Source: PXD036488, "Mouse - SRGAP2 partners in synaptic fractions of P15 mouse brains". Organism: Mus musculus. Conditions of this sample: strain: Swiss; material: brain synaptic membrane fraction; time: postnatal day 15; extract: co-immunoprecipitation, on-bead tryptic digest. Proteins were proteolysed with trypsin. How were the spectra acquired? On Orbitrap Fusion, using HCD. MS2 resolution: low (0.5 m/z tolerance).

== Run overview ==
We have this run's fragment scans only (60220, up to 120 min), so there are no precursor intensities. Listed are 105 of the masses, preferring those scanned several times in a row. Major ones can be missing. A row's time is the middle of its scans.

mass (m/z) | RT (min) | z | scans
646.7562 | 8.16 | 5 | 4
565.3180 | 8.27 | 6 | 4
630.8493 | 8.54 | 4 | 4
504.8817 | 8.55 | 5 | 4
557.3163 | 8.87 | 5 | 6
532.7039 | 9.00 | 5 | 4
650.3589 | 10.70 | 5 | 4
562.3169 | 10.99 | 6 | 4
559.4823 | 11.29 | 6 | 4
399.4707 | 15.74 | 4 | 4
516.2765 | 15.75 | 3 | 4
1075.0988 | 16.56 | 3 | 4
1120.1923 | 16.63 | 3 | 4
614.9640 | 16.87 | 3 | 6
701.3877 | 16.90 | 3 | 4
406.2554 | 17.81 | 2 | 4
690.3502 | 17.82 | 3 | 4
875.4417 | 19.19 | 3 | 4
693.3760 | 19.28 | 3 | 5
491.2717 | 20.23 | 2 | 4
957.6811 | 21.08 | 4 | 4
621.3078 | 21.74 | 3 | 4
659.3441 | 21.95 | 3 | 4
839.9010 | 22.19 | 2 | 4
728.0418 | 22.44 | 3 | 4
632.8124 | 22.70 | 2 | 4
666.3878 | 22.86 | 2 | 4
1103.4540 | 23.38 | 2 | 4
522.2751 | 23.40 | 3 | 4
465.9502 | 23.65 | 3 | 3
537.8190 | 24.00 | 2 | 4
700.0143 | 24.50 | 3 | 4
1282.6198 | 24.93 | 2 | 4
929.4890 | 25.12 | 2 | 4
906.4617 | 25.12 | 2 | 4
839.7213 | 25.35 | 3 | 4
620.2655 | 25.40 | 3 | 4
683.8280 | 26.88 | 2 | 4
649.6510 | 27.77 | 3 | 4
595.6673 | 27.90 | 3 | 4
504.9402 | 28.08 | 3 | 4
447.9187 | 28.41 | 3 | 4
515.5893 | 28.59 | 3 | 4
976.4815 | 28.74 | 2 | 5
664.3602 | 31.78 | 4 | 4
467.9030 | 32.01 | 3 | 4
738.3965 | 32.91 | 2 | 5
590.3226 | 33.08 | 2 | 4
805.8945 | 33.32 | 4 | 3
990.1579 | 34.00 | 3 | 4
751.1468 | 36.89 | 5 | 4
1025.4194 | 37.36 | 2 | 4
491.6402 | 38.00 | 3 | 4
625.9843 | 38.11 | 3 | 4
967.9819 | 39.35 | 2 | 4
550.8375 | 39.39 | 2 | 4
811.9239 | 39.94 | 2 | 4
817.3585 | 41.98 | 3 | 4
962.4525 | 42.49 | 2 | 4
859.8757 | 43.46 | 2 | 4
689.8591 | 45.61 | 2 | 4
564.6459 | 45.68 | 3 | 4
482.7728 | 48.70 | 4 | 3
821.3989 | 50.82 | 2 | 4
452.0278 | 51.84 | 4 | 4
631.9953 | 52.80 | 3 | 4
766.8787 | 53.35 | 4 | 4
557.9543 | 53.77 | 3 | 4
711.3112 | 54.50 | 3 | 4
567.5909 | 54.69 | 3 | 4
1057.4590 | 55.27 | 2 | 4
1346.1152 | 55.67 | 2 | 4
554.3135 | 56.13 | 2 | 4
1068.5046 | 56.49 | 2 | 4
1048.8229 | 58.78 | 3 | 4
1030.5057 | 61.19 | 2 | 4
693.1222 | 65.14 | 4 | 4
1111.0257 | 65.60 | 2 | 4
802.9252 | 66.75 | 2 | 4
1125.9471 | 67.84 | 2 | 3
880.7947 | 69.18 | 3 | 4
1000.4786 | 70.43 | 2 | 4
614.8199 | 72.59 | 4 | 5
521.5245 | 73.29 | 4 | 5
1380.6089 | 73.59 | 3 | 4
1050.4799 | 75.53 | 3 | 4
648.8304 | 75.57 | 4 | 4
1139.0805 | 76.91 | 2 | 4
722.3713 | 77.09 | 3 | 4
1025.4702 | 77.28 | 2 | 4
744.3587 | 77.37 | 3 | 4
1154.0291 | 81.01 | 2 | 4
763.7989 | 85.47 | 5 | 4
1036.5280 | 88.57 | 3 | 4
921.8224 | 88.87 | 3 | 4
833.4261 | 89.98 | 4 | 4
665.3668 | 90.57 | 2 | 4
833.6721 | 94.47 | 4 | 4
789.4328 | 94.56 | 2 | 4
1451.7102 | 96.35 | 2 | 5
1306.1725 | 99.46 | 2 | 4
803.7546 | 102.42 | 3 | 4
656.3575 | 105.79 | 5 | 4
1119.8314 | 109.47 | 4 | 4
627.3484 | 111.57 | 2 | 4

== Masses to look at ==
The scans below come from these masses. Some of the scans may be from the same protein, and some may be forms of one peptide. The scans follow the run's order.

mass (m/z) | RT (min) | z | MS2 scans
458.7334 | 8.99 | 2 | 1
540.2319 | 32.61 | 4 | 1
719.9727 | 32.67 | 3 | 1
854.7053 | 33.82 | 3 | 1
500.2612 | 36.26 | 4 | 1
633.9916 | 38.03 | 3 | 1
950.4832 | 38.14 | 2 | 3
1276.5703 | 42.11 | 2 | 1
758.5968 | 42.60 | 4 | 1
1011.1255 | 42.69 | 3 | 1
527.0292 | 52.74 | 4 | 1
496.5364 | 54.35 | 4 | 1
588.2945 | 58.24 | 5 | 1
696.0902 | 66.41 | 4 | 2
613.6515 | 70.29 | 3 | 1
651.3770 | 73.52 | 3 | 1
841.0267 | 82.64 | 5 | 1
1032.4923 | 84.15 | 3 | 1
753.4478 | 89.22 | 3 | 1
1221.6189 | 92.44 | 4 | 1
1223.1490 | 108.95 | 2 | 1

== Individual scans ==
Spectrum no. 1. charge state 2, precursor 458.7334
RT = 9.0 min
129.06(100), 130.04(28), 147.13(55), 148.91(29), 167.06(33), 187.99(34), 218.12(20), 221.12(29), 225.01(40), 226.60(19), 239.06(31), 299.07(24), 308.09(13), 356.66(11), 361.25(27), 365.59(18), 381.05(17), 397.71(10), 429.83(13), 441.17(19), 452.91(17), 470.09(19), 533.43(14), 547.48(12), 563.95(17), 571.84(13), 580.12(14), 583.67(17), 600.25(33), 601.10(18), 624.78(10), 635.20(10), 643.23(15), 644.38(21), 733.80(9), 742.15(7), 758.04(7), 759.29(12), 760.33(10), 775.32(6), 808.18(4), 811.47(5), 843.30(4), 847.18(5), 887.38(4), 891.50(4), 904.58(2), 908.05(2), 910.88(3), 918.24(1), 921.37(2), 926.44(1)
Ranking: unidentified

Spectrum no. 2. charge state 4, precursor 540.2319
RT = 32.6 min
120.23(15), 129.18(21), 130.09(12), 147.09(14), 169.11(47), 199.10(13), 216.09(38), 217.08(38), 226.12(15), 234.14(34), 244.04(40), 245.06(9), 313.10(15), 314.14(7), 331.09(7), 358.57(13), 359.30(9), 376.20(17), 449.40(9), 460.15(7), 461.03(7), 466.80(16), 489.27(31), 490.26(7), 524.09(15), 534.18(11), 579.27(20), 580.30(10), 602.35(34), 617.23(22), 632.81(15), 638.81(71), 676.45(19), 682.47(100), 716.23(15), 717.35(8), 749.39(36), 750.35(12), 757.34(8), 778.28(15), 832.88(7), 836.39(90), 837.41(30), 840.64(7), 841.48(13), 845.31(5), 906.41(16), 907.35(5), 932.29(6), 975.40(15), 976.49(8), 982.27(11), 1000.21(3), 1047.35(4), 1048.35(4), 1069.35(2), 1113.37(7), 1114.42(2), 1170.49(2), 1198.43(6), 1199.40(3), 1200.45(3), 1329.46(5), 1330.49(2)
Ranking: {"LMDRFDFGEDSEHSEESK": "very high"}
From: SR-related and CTD-associated factor 8 (Scaf8, Q6DID3)
Peak assignments: imm(F) 120.23; y1-H2O 129.18; y1 147.09; y2-H2O 216.09; a2 217.08; y2 234.14; y6(2+) 358.57; y12(3+) 461.03; y8(2+) 466.80; y9(2+) 524.09; y5 579.27; y5 13C 580.30; y11(2+) 617.23; y16(3+) 638.81; y17(3+) 682.47; y6 716.23; y6 13C 717.35; b6 778.28; y7 845.31; y8 932.29; b8 982.27; y9 1047.35; y9 13C 1048.35

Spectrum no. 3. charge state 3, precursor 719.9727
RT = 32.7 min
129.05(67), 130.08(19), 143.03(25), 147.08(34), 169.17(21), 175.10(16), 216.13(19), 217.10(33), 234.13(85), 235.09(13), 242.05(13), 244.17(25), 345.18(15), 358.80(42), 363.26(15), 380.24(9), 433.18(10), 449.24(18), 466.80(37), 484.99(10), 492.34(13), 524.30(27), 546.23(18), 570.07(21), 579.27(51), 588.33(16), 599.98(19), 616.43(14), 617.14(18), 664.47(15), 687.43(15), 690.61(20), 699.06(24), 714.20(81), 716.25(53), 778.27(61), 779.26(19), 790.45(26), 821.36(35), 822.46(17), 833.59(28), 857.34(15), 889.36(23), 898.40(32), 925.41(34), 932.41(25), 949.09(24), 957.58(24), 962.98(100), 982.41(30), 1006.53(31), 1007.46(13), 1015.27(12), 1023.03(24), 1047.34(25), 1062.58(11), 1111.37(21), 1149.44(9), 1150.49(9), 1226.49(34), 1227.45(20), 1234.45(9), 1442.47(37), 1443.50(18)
The same neutral mass as scan 2, at another charge and at about the same time. Recurring here: that scan's y5, y6, y6(2+), y8, y8(2+), y9, y9(2+) and y11(2+).
Ranking: {"LMDRFDFGEDSEHSEESK": "very high"}
From: SR-related and CTD-associated factor 8 (Scaf8, Q6DID3)
Peak assignments: y1-H2O 129.05; y1 147.08; y2-H2O 216.13; a2 217.10; y2 234.13; y3-H2O 345.18; y6(2+) 358.80; y3 363.26; y8(2+) 466.80; y9(2+) 524.30; y5 579.27; y11(2+) 617.14; y12(2+) 690.61; prec-H2O(3+) 714.20; y6 716.25; b6 778.27; b6 13C 779.26; b13(2+) 790.45; b15-H2O(2+) 889.36; b15(2+) 898.40; b7 925.41; y8 932.41; y16(2+) 957.58; b16(2+) 962.98; b8 982.41; b17(2+) 1006.53; y17(2+) 1023.03; y9 1047.34; b9 1111.37; b10 1226.49; b10 13C 1227.45; b12 1442.47; b12 13C 1443.50

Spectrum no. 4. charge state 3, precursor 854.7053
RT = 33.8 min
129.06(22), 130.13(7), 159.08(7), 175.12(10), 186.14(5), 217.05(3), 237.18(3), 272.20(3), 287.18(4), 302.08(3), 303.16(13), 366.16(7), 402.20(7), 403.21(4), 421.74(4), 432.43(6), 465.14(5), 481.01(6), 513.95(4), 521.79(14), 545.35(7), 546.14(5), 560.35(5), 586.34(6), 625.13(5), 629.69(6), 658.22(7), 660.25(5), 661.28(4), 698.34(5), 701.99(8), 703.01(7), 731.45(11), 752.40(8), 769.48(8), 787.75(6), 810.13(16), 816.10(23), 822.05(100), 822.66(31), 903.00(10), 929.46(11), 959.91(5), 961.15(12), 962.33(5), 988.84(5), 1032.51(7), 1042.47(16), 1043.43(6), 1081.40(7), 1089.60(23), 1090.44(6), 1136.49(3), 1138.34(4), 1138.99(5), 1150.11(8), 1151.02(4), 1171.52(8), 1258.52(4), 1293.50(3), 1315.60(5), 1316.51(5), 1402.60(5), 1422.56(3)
Ranking: {"TGKDSGNWDTSGSELS[+79.9663]EGELEKR": "high"}
From: Pre-mRNA-processing factor 40 homolog A (Prpf40a, Q9R1C7)
Peak assignments: y1 175.12; b3 287.18; y2 303.16; b4 402.20; y9-H3PO4(2+) 521.79; y4 545.35; y10-H3PO4(2+) 586.34; b7 660.25; y12-H2O(2+) 698.34; y13-H3PO4(2+) 701.99; y6 731.45; y14-H3PO4(2+) 752.40; y15-H3PO4(2+) 810.13; prec-H3PO4(3+) 822.05; y16-H3PO4(2+) 903.00; y8-H3PO4 929.46; y17-H3PO4(2+) 959.91; y9-H3PO4 1042.47; y9-H3PO4 13C 1043.43; y20-H3PO4(2+) 1089.60; y10-H3PO4 1171.52; b13 1293.50; y12-H3PO4 1315.60; y12-H3PO4 13C 1316.51; y13-H3PO4 1402.60; b14 1422.56

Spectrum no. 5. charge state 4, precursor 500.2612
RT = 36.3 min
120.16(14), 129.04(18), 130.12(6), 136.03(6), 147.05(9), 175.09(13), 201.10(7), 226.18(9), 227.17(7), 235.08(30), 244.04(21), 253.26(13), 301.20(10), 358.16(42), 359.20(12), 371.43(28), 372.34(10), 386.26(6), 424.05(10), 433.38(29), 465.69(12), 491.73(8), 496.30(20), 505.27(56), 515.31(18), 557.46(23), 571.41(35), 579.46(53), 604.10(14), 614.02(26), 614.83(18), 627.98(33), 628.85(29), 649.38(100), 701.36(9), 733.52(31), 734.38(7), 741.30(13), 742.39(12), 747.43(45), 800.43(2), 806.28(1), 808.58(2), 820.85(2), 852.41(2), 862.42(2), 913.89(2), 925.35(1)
Ranking: {"DFDEREHRVLPVFGGPK": "very high"}
From: SR-related and CTD-associated factor 8 (Scaf8, Q6DID3)
Peak assignments: imm(F) 120.16; y1-H2O 129.04; y1 147.05; y2-H2O 226.18; a2 235.08; y2 244.04; y5(2+) 253.26; y3 301.20; y4 358.16; y4 13C 359.20; b10(3+) 433.38; y5 505.27; y15(3+) 579.46; y11(2+) or y6 604.10; b10(2+) 649.38; y7 701.36; b12(2+) 747.43; b13(2+) 820.85

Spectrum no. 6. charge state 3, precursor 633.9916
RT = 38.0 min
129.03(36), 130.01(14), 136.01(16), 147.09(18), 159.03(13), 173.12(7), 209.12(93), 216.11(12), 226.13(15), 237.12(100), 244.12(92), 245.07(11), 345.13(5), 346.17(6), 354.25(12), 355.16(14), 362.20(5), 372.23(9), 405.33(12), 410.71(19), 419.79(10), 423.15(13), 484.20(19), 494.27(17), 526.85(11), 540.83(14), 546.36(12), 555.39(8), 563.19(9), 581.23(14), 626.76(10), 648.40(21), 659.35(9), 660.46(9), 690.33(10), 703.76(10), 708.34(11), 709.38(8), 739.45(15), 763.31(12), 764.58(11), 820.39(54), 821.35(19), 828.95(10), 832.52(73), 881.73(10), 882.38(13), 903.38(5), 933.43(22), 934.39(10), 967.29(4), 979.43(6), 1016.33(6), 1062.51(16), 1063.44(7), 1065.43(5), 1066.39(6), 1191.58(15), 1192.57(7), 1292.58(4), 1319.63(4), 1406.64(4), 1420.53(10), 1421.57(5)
Ranking: {"HVWASKEELGDYLQPK": "very high"}
From: Large ribosomal subunit protein mL46 (Mrpl46, Q9EQI8)
Peak assignments: y1-H2O 129.03; imm(Y) 136.01; y1 147.09; imm(W) 159.03; a2 209.12; y2-H2O 226.13; b2 237.12; y2 244.12; y3-H2O 354.25; y3-NH3 or b6(2+) 355.16; y3 372.23; y7(2+) or b7-H2O(2+) 410.71; b7(2+) 419.79; b3 423.15; b8(2+) 484.20; b4 494.27; b9(2+) 540.83; y14(3+) 555.39; b5-H2O 563.19; b5 581.23; b11(2+) 626.76; y5 648.40; y12(2+) 703.76; b12(2+) 708.34; y13(2+) 739.45; y6 763.31; y7 820.39; b14(2+) 828.95; y14(2+) 832.52; y15(2+) 882.38; y8 933.43; y8 13C 934.39; b8 967.29; y9 1062.51; y10 1191.58; y10 13C 1192.57; y11 1319.63; y12 1406.64

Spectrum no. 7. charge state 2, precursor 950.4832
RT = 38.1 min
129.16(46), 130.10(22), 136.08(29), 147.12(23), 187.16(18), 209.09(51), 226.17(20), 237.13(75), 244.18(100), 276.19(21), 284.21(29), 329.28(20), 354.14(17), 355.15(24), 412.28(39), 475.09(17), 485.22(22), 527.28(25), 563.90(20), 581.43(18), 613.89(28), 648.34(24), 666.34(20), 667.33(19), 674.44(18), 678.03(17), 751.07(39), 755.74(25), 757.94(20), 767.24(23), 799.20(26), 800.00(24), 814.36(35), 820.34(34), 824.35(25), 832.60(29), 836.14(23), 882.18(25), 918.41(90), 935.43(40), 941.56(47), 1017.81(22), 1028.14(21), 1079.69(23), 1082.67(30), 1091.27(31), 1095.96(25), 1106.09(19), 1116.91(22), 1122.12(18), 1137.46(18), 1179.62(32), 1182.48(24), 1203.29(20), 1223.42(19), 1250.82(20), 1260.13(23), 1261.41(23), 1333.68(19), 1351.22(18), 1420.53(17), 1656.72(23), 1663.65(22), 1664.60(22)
The same neutral mass as scan 6, at another charge and at about the same time. Recurring here: that scan's b2, b5, y1, y2, y5, y7, y14(2+) and y15(2+).
Ranking: {"HVWASKEELGDYLQPK": "very high"}
From: Large ribosomal subunit protein mL46 (Mrpl46, Q9EQI8)
Peak assignments: y1-H2O 129.16; imm(Y) 136.08; y1 147.12; a2 209.09; y2-H2O 226.17; b2 237.13; y2 244.18; y3-H2O 354.14; y3-NH3 355.15; y4 485.22; b5 581.43; y5 648.34; y7 820.34; y14(2+) 832.60; y15(2+) 882.18; prec-H2O(2+) 941.56; b10 1137.46; b14 1656.72; y14 1663.65; y14 13C 1664.60

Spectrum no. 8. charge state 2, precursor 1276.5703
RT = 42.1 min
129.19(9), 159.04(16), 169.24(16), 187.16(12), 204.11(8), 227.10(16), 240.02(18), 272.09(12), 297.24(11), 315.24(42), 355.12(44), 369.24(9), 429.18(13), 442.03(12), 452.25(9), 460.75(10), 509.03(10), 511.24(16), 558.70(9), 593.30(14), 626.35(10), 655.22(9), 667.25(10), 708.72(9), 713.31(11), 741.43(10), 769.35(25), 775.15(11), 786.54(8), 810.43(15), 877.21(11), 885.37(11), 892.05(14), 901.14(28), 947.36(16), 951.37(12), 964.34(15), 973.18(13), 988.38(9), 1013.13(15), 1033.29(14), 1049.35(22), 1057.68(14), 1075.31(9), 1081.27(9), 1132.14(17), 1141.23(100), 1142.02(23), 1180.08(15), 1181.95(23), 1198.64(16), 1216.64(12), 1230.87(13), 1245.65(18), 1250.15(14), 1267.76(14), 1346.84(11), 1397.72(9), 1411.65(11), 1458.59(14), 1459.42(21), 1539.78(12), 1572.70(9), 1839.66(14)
Ranking: {"SALPAADSPGNLEDSDQDGGPENPAK": "very high"}
From: Paraneoplastic antigen-like protein 8A (Pnma8a, Q80VM8)
Peak assignments: b2 159.04; b3 272.09; y3-H2O 297.24; y3 315.24; b4 369.24; y4 429.18; b6 511.24; b7 626.35; y6 655.22; b8 713.31; y8 769.35; y15(2+) 786.54; b9 810.43; b11-NH3 or y19(2+) 964.34; y23-H2O(2+) 1132.14; y23(2+) 1141.23; prec-H2O(2+) 1267.76; y14 1458.59; y18 1839.66

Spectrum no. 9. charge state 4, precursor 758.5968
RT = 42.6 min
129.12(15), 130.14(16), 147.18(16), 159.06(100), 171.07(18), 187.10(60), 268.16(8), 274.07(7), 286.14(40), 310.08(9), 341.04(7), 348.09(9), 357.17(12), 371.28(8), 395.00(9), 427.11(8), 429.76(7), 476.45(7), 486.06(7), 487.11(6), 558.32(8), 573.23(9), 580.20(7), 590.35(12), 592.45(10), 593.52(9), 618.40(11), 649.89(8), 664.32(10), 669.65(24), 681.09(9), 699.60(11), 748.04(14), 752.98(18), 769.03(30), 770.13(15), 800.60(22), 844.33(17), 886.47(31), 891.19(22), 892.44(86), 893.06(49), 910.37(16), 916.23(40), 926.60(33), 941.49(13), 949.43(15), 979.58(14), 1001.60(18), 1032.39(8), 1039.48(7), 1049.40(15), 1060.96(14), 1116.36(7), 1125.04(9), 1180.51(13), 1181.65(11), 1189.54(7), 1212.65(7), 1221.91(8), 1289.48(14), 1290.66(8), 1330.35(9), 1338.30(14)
Ranking: {"SVVAPSLEQYKNDESGFMNDDDNKNSK": "very high"}
From: Pro-MCH (Pmch, P56942)
Peak assignments: y1-H2O 129.12; y1-NH3 130.14; y1 147.18; a2 159.06; b2 187.10; b3-H2O 268.16; b3 286.14; y3 348.09; b4 357.17; y4 476.45; y5 590.35; y11(2+) 664.32; y23-H2O(3+) 886.47; y23(3+) 892.44; y24(3+) 916.23; b17(2+) 926.60; y25(3+) 949.43; y17(2+) 979.58; y9-NH3 1032.39; y9 1049.40; y18(2+) 1060.96; y19(2+) 1125.04; y10 1180.51; y10 13C 1181.65; y20(2+) 1189.54; b22-H2O(2+) 1212.65; b22(2+) 1221.91; y22(2+) 1289.48; y23(2+) 1338.30

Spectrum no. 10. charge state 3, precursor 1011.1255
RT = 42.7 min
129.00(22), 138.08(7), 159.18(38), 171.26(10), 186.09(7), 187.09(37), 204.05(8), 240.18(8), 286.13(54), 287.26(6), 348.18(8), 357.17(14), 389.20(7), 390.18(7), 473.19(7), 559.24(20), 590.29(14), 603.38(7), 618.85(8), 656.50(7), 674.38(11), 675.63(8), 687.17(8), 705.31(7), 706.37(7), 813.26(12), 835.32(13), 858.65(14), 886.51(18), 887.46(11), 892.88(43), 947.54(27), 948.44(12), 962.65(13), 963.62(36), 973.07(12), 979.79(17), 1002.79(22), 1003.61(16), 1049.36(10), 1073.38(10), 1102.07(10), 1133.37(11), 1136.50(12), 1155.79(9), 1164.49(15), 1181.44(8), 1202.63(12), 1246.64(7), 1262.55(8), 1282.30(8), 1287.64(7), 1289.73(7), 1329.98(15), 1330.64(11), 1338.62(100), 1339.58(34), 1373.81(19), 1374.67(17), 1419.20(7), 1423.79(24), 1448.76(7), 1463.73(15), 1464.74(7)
Same neutral mass as scan 9, at another charge and at about the same time. Shared peaks include that scan's b3, b4, y3, y5, y9, y17(2+), y22(2+) and y23(3+).
Ranking: {"SVVAPSLEQYKNDESGFMNDDDNKNSK": "high"}
From: Pro-MCH (Pmch, P56942)
Peak assignments: y1-H2O 129.00; a2 159.18; b2 187.09; b3 286.13; y3 348.18; b4 357.17; y5 590.29; y6-H2O 687.17; y6 705.31; y15(2+) 858.65; y23(3+) 892.88; b26(3+) 962.65; y17(2+) 979.79; y9 1049.36; b21(2+) 1164.49; b11 1202.63; y22(2+) 1289.73; y24(2+) 1373.81; y26-H2O(2+) 1463.73

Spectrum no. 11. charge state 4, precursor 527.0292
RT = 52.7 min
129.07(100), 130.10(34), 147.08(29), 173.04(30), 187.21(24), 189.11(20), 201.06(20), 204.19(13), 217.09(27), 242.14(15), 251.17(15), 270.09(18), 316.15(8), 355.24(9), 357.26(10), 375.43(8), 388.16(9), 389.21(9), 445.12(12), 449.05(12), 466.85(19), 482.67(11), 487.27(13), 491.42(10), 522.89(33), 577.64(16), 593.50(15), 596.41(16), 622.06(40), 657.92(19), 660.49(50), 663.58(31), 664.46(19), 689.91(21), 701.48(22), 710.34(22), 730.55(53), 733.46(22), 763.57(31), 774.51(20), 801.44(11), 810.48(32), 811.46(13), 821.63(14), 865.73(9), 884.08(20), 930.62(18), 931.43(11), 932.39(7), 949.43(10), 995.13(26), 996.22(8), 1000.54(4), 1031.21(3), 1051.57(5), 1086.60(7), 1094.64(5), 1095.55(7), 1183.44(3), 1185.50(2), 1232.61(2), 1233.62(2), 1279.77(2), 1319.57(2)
Ranking: {"KLPFAEGLYHFYHNGLAK": "very high"}
From: Neuroendocrine convertase 2 (Pcsk2, P21661)
Peak assignments: y1-H2O 129.07; y1 147.08; y2-NH3 201.06; b2 242.14; y4 388.16; prec-H2O(4+) 522.89; y16(3+) 622.06; y12(2+) 710.34; y14-H2O(2+) 801.44; y14(2+) 810.48; y15(2+) 884.08; y8 949.43; y9 1086.60; y10-NH3 1232.61; y10-NH3 13C 1233.62

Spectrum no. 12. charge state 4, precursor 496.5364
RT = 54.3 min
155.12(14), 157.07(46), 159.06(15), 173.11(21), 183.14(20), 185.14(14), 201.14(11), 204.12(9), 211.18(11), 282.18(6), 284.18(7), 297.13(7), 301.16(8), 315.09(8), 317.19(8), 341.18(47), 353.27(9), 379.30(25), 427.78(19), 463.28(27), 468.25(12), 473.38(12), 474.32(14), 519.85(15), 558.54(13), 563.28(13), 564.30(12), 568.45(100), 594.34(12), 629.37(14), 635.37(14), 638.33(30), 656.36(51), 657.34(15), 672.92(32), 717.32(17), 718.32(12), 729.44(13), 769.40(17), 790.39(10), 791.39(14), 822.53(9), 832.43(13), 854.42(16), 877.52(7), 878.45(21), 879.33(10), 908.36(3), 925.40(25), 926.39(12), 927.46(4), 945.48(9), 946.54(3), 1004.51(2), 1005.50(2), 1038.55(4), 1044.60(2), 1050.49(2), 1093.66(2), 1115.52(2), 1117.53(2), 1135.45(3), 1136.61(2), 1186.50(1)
Ranking: {"KPNLPQPGILAPPWLEGR": "high"}
From: Antigen peptide transporter 2 (Tap2, P36371)
Peak assignments: y1-H2O 157.07; imm(W) 159.06; y6(2+) or b7-H2O(2+) 379.30; y7(2+) 427.78; y8(2+) 463.28; b9(2+) 473.38; y4 474.32; y9(2+) 519.85; y13(2+) 717.32; y15(2+) 822.53; b8 832.43; y7 854.42; y8-NH3 908.36; y8 925.40; y8 13C 926.39; b9 945.48; b9 13C 946.54; y9 1038.55

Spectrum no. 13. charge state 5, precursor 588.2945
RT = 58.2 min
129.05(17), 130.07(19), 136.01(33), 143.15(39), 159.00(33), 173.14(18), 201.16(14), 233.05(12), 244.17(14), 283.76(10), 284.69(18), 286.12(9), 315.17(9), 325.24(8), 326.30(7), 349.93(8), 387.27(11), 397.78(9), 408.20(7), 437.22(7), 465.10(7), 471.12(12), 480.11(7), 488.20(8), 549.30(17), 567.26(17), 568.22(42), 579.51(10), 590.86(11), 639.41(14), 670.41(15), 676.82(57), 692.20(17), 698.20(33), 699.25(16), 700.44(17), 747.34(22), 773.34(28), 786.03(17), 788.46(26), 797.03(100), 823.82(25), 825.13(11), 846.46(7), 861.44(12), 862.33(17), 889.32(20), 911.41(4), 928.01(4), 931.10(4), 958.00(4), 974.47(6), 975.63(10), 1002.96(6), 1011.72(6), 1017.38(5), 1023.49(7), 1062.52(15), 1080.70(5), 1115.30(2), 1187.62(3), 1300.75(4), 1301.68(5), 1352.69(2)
Ranking: {"LRPISMPVEYNWVGDYEDPNKMKR": "very high"}
From: Connector enhancer of kinase suppressor of ras 2 (Cnksr2, Q80YA9)
Peak assignments: imm(Y) 136.01; imm(W) 159.00; y2-NH3 286.12; y6(2+) 387.27; b4 480.11; b5-H2O 549.30; b5 567.26; y9(2+) 590.86; a6 670.41; y11(2+) 676.82; b6 698.20; b6 13C 699.25; y18(3+) 747.34; y6 773.34; y15(2+) 958.00; y8 1017.38; b9 1023.49; b11 1300.75; y11 1352.69

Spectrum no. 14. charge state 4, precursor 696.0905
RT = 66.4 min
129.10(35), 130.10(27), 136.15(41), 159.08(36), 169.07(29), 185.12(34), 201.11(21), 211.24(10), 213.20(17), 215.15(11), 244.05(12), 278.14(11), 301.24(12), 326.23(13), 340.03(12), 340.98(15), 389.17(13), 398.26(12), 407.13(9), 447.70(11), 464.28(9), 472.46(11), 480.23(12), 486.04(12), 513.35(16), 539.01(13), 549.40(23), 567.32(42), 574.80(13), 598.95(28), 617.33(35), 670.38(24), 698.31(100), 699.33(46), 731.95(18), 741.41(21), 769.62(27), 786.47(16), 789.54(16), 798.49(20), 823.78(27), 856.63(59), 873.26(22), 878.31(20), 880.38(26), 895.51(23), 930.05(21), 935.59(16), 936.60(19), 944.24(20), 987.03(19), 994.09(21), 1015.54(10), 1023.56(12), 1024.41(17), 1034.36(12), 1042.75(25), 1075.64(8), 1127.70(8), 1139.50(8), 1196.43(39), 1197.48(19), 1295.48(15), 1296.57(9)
Against scan 13, this peptide measures about 156.10 Da lighter. The peaks in common include that scan's b4, b5, b6 and b9. Shifted by that mass, divided by the ion's charge: scan 13's y6 to 617.33 (y5 here), y11 to 1196.43 (y10 here), y11(2+) to 598.95 (y10(2+) here), y15(2+) to 880.38 (y14(2+) here).
Ranking: {"LRPISMPVEYNWVGDYEDPNKMK": "very high"}
From: Connector enhancer of kinase suppressor of ras 2 (Cnksr2, Q80YA9)
Peak assignments: y1-H2O 129.10; imm(Y) 136.15; imm(W) 159.08; y2 278.14; y3-NH3 or b7-H2O(2+) 389.17; b7(2+) 398.26; b8(2+) 447.70; b4 480.23; b5 567.32; y10(2+) 598.95; y5 617.33; a6 670.38; b6 698.31; b6 13C 699.33; y12(2+) 741.41; y13(2+) 798.49; y14(2+) 880.38; y15(2+) 944.24; y16(2+) 994.09; b9 1023.56; y8 1024.41; y17(2+) 1042.75; y9 1139.50; y10 1196.43; y10 13C 1197.48; y11 1295.48; y11 13C 1296.57

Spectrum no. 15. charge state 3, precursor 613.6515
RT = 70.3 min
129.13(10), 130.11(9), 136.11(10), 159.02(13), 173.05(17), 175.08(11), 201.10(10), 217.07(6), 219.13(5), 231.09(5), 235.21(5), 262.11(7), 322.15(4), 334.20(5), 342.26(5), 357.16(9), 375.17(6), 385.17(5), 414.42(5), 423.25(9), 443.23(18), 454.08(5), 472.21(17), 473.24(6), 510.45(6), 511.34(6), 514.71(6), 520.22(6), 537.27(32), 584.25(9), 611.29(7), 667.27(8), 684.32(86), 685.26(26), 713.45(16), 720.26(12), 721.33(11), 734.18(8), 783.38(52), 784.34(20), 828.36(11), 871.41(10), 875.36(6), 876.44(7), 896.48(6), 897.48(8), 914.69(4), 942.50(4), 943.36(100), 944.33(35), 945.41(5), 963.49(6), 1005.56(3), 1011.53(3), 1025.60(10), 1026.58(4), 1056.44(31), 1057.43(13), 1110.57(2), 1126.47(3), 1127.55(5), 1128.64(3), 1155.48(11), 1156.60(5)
Ranking: {"SIRNLEDDIVFNTFR": "very high"}
From: Pro-MCH (Pmch, P56942)
Peak assignments: a2 173.05; y1 175.08; b2 201.10; y2 322.15; b3 357.16; y3 423.25; a4 443.23; b8(2+) 472.21; y4 537.27; b5 584.25; y5-NH3 667.27; y5 684.32; y5 13C 685.26; b6 713.45; y6 783.38; y6 13C 784.34; b7 828.36; y14(2+) 876.44; y7 896.48; b8 943.36; b8 13C 944.33; y8 1011.53; b9 1056.44; b9 13C 1057.43; y9 1126.47; b10 1155.48; b10 13C 1156.60

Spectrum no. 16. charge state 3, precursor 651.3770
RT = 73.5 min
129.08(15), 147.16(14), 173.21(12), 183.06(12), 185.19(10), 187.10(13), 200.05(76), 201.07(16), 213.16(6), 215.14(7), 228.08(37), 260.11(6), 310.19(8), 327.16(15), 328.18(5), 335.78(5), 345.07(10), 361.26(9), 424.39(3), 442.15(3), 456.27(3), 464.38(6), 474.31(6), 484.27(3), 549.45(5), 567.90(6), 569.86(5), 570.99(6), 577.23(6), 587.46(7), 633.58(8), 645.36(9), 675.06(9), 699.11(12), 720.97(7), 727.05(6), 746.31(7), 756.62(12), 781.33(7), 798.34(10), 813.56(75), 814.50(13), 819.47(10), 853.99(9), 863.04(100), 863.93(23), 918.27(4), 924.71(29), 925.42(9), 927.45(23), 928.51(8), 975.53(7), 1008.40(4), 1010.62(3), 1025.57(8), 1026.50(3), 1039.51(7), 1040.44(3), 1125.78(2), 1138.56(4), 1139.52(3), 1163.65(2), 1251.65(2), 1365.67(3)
Ranking: {"NLVNALREDPSGVILTLK": "very high"}
From: Connector enhancer of kinase suppressor of ras 2 (Cnksr2, Q80YA9)
Peak assignments: y1-H2O 129.08; y1 147.16; a2 200.05; b2 228.08; y2 260.11; b3-NH3 310.19; b3 327.16; y3 361.26; y9(2+) 464.38; y4 474.31; a5 484.27; y5 587.46; prec-H2O(3+) 645.36; y13(2+) 720.97; y14(2+) 756.62; b7 781.33; y15(2+) 813.56; y16-H2O(2+) 853.99; y16(2+) 863.04; y9 927.45; y9 13C 928.51; b13 1365.67

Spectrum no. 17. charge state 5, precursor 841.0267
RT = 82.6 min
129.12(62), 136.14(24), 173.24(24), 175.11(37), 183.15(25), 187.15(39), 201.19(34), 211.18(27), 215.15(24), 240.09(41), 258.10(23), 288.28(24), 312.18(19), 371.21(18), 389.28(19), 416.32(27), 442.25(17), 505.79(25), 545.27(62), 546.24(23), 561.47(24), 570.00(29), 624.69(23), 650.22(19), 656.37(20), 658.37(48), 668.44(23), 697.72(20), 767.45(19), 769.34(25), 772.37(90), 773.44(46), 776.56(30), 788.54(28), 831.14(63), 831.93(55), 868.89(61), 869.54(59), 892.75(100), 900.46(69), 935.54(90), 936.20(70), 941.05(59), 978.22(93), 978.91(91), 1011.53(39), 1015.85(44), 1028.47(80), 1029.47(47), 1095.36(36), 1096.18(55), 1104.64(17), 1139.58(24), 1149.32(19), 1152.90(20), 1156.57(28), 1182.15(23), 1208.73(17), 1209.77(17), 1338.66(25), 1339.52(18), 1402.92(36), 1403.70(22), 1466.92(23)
Ranking: {"KEMPTPQLSHVSESVNNSIFHQIAEQLQQQNLEQLR": "very high"}
From: SR-related and CTD-associated factor 8 (Scaf8, Q6DID3)
Peak assignments: y1 175.11; b2-H2O 240.09; b2 258.10; y2 288.28; b3-H2O 371.21; b3 389.28; y3 416.32; y4 545.27; y4 13C 546.24; b11(2+) 624.69; y5 658.37; b12(2+) 668.44; y6 772.37; y6 13C 773.44; b14(2+) 776.56; b21(3+) 788.54; b22(3+) 831.14; b23(3+) 868.89; b24(3+) 892.75; y7 900.46; b25(3+) 935.54; b26(3+) 978.22; y8-NH3 1011.53; b27(3+) 1015.85; y8 1028.47; y8 13C 1029.47; b20-H2O(2+) 1104.64; y9-NH3 1139.58; y9 1156.57; b21(2+) or b31(3+) 1182.15; b24(2+) 1338.66; b25(2+) 1402.92; b26(2+) 1466.92

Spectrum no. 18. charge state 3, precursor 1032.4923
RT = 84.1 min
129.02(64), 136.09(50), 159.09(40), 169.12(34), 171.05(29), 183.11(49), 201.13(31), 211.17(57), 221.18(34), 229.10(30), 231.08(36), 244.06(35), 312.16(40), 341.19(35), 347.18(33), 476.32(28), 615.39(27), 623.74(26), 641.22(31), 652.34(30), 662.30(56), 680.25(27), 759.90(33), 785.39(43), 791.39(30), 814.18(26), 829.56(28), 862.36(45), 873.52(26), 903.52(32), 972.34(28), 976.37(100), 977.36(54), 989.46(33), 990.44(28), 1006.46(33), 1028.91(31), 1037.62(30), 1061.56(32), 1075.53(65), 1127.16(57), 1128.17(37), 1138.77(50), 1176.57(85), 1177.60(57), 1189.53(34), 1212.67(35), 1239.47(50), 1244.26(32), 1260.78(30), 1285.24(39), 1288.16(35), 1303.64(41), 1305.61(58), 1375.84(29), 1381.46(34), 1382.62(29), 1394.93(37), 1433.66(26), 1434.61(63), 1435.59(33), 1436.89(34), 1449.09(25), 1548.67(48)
Ranking: {"VKVDDLDGFAEGGMIDQETVNAEWETVK": "very high"}
From: SR-related and CTD-associated factor 8 (Scaf8, Q6DID3)
Peak assignments: y1-H2O 129.02; imm(W) 159.09; y3 347.18; y4 476.32; b12(2+) 623.74; b6-H2O or b13(2+) 652.34; y5 662.30; b7 785.39; y6 791.39; y7 862.36; b9-NH3 972.34; y8 976.37; y8 13C 977.36; b9 989.46; y9 1075.53; y10 1176.57; y10 13C 1177.60; b11 1189.53; b13 1303.64; y11 1305.61; y12 1433.66; b14 or y26(2+) 1434.61; y13 1548.67

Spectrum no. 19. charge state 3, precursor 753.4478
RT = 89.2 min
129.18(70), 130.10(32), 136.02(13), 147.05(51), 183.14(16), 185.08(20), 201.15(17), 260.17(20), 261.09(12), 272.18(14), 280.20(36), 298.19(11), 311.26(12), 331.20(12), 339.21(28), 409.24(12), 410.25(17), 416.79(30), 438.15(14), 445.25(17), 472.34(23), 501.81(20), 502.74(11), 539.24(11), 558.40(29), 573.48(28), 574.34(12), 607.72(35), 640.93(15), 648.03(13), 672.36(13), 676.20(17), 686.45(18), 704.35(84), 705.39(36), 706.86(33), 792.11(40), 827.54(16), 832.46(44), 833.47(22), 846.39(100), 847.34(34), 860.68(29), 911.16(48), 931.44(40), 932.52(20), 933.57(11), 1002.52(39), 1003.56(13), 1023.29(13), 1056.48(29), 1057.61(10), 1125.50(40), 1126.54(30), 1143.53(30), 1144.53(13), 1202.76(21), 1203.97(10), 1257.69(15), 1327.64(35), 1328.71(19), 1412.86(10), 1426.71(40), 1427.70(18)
Ranking: {"[-17.0265]-QNLVTHGLPLSLAVKPYLALK": "very high"}
From: Pro-MCH (Pmch, P56942)
Peak assignments: imm(Y) 136.02; y1 147.05; y2 260.17; y3 331.20; y7(2+) 416.79; b4 438.15; b9(2+) 472.34; y9(2+) 501.81; b5 539.24; y10(2+) 558.40; y17(3+) 607.72; y18(3+) 640.93; b6 676.20; y6-H2O 686.45; y6 704.35; y6 13C 705.39; y13(2+) 706.86; y15(2+) 792.11; y7 832.46; y7 13C 833.47; b8 846.39; b8 13C 847.34; y16(2+) 860.68; y17(2+) 911.16; y8 931.44; y8 13C 932.52; y9 1002.52; y9 13C 1003.56; b10 1056.48; b10 13C 1057.61; b11-H2O 1125.50; b11-H2O 13C 1126.54; b11 1143.53; b11 13C 1144.53; y11 1202.76; b13 1327.64; b13 13C 1328.71; y13 1412.86; b14 1426.71; b14 13C 1427.70

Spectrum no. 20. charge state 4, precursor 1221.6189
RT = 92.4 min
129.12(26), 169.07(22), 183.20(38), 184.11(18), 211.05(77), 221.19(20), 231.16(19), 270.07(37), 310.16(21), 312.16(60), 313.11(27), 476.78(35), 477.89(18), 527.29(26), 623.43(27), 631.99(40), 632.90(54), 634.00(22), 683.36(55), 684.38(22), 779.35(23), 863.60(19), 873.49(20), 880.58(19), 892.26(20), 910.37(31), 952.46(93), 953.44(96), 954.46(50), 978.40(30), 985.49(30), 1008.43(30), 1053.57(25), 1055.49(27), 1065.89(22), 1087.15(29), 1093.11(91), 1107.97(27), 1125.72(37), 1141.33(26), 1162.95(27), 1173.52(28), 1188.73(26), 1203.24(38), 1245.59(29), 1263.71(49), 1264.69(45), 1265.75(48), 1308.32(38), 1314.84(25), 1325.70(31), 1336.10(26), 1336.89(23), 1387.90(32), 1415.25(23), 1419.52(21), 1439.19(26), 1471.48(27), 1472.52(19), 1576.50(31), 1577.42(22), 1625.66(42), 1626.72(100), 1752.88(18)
Ranking: no confident match

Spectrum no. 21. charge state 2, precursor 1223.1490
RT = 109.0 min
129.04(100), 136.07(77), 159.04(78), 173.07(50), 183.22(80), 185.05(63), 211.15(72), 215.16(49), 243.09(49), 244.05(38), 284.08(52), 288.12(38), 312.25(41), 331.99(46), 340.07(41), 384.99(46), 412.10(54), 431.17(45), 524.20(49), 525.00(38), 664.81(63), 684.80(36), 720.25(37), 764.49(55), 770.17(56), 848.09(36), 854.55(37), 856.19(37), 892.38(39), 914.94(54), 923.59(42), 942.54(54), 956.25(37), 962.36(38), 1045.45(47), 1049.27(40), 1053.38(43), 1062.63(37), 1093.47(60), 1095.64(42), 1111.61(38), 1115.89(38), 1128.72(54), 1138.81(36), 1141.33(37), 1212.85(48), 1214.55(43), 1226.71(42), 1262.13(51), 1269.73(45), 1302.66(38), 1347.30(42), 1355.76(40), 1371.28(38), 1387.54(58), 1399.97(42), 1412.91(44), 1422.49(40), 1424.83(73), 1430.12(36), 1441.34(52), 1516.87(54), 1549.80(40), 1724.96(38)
Ranking: no reliable match

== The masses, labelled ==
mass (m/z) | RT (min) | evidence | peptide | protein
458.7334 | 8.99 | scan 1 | unknown | -
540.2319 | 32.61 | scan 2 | LMDRFDFGEDSEHSEESK | Scaf8
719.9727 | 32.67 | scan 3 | LMDRFDFGEDSEHSEESK | Scaf8
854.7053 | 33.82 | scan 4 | TGKDSGNWDTSGSELS[+79.9663]EGELEKR | Prpf40a
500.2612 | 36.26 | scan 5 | DFDEREHRVLPVFGGPK | Scaf8
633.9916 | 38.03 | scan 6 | HVWASKEELGDYLQPK | Mrpl46
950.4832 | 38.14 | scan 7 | HVWASKEELGDYLQPK | Mrpl46
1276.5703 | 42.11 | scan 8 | SALPAADSPGNLEDSDQDGGPENPAK | Pnma8a
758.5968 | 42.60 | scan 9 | SVVAPSLEQYKNDESGFMNDDDNKNSK | Pmch
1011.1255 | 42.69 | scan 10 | SVVAPSLEQYKNDESGFMNDDDNKNSK | Pmch
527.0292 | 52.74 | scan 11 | KLPFAEGLYHFYHNGLAK | Pcsk2
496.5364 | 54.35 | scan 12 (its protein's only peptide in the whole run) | KPNLPQPGILAPPWLEGR | Tap2 (rests on one peptide)
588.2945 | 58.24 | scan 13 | LRPISMPVEYNWVGDYEDPNKMKR | Cnksr2
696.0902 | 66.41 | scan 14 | LRPISMPVEYNWVGDYEDPNKMK | Cnksr2
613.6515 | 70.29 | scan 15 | SIRNLEDDIVFNTFR | Pmch
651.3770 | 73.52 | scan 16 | NLVNALREDPSGVILTLK | Cnksr2
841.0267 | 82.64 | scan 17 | KEMPTPQLSHVSESVNNSIFHQIAEQLQQQNLEQLR | Scaf8
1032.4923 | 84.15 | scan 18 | VKVDDLDGFAEGGMIDQETVNAEWETVK | Scaf8
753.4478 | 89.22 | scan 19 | [-17.0265]-QNLVTHGLPLSLAVKPYLALK | Pmch
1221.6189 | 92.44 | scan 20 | unknown | -
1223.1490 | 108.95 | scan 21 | unknown | -

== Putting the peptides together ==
- Scans 2, 3, 5, 17 and 18: 4 peptides of SR-related and CTD-associated factor 8 (Scaf8, Q6DID3). These scans cover residues 263-316, 576-603 and 1095-1111 of its 1268 residues.
- Scans 9, 10, 15 and 19: 3 peptides of Pro-MCH (Pmch, P56942). These scans cover residues 29-43, 57-83 and 89-109 of its 165 residues.
- Scans 13, 14 and 16: 3 peptides of Connector enhancer of kinase suppressor of ras 2 (Cnksr2, Q80YA9). These scans cover residues 277-294 and 437-460 of its 1032 residues.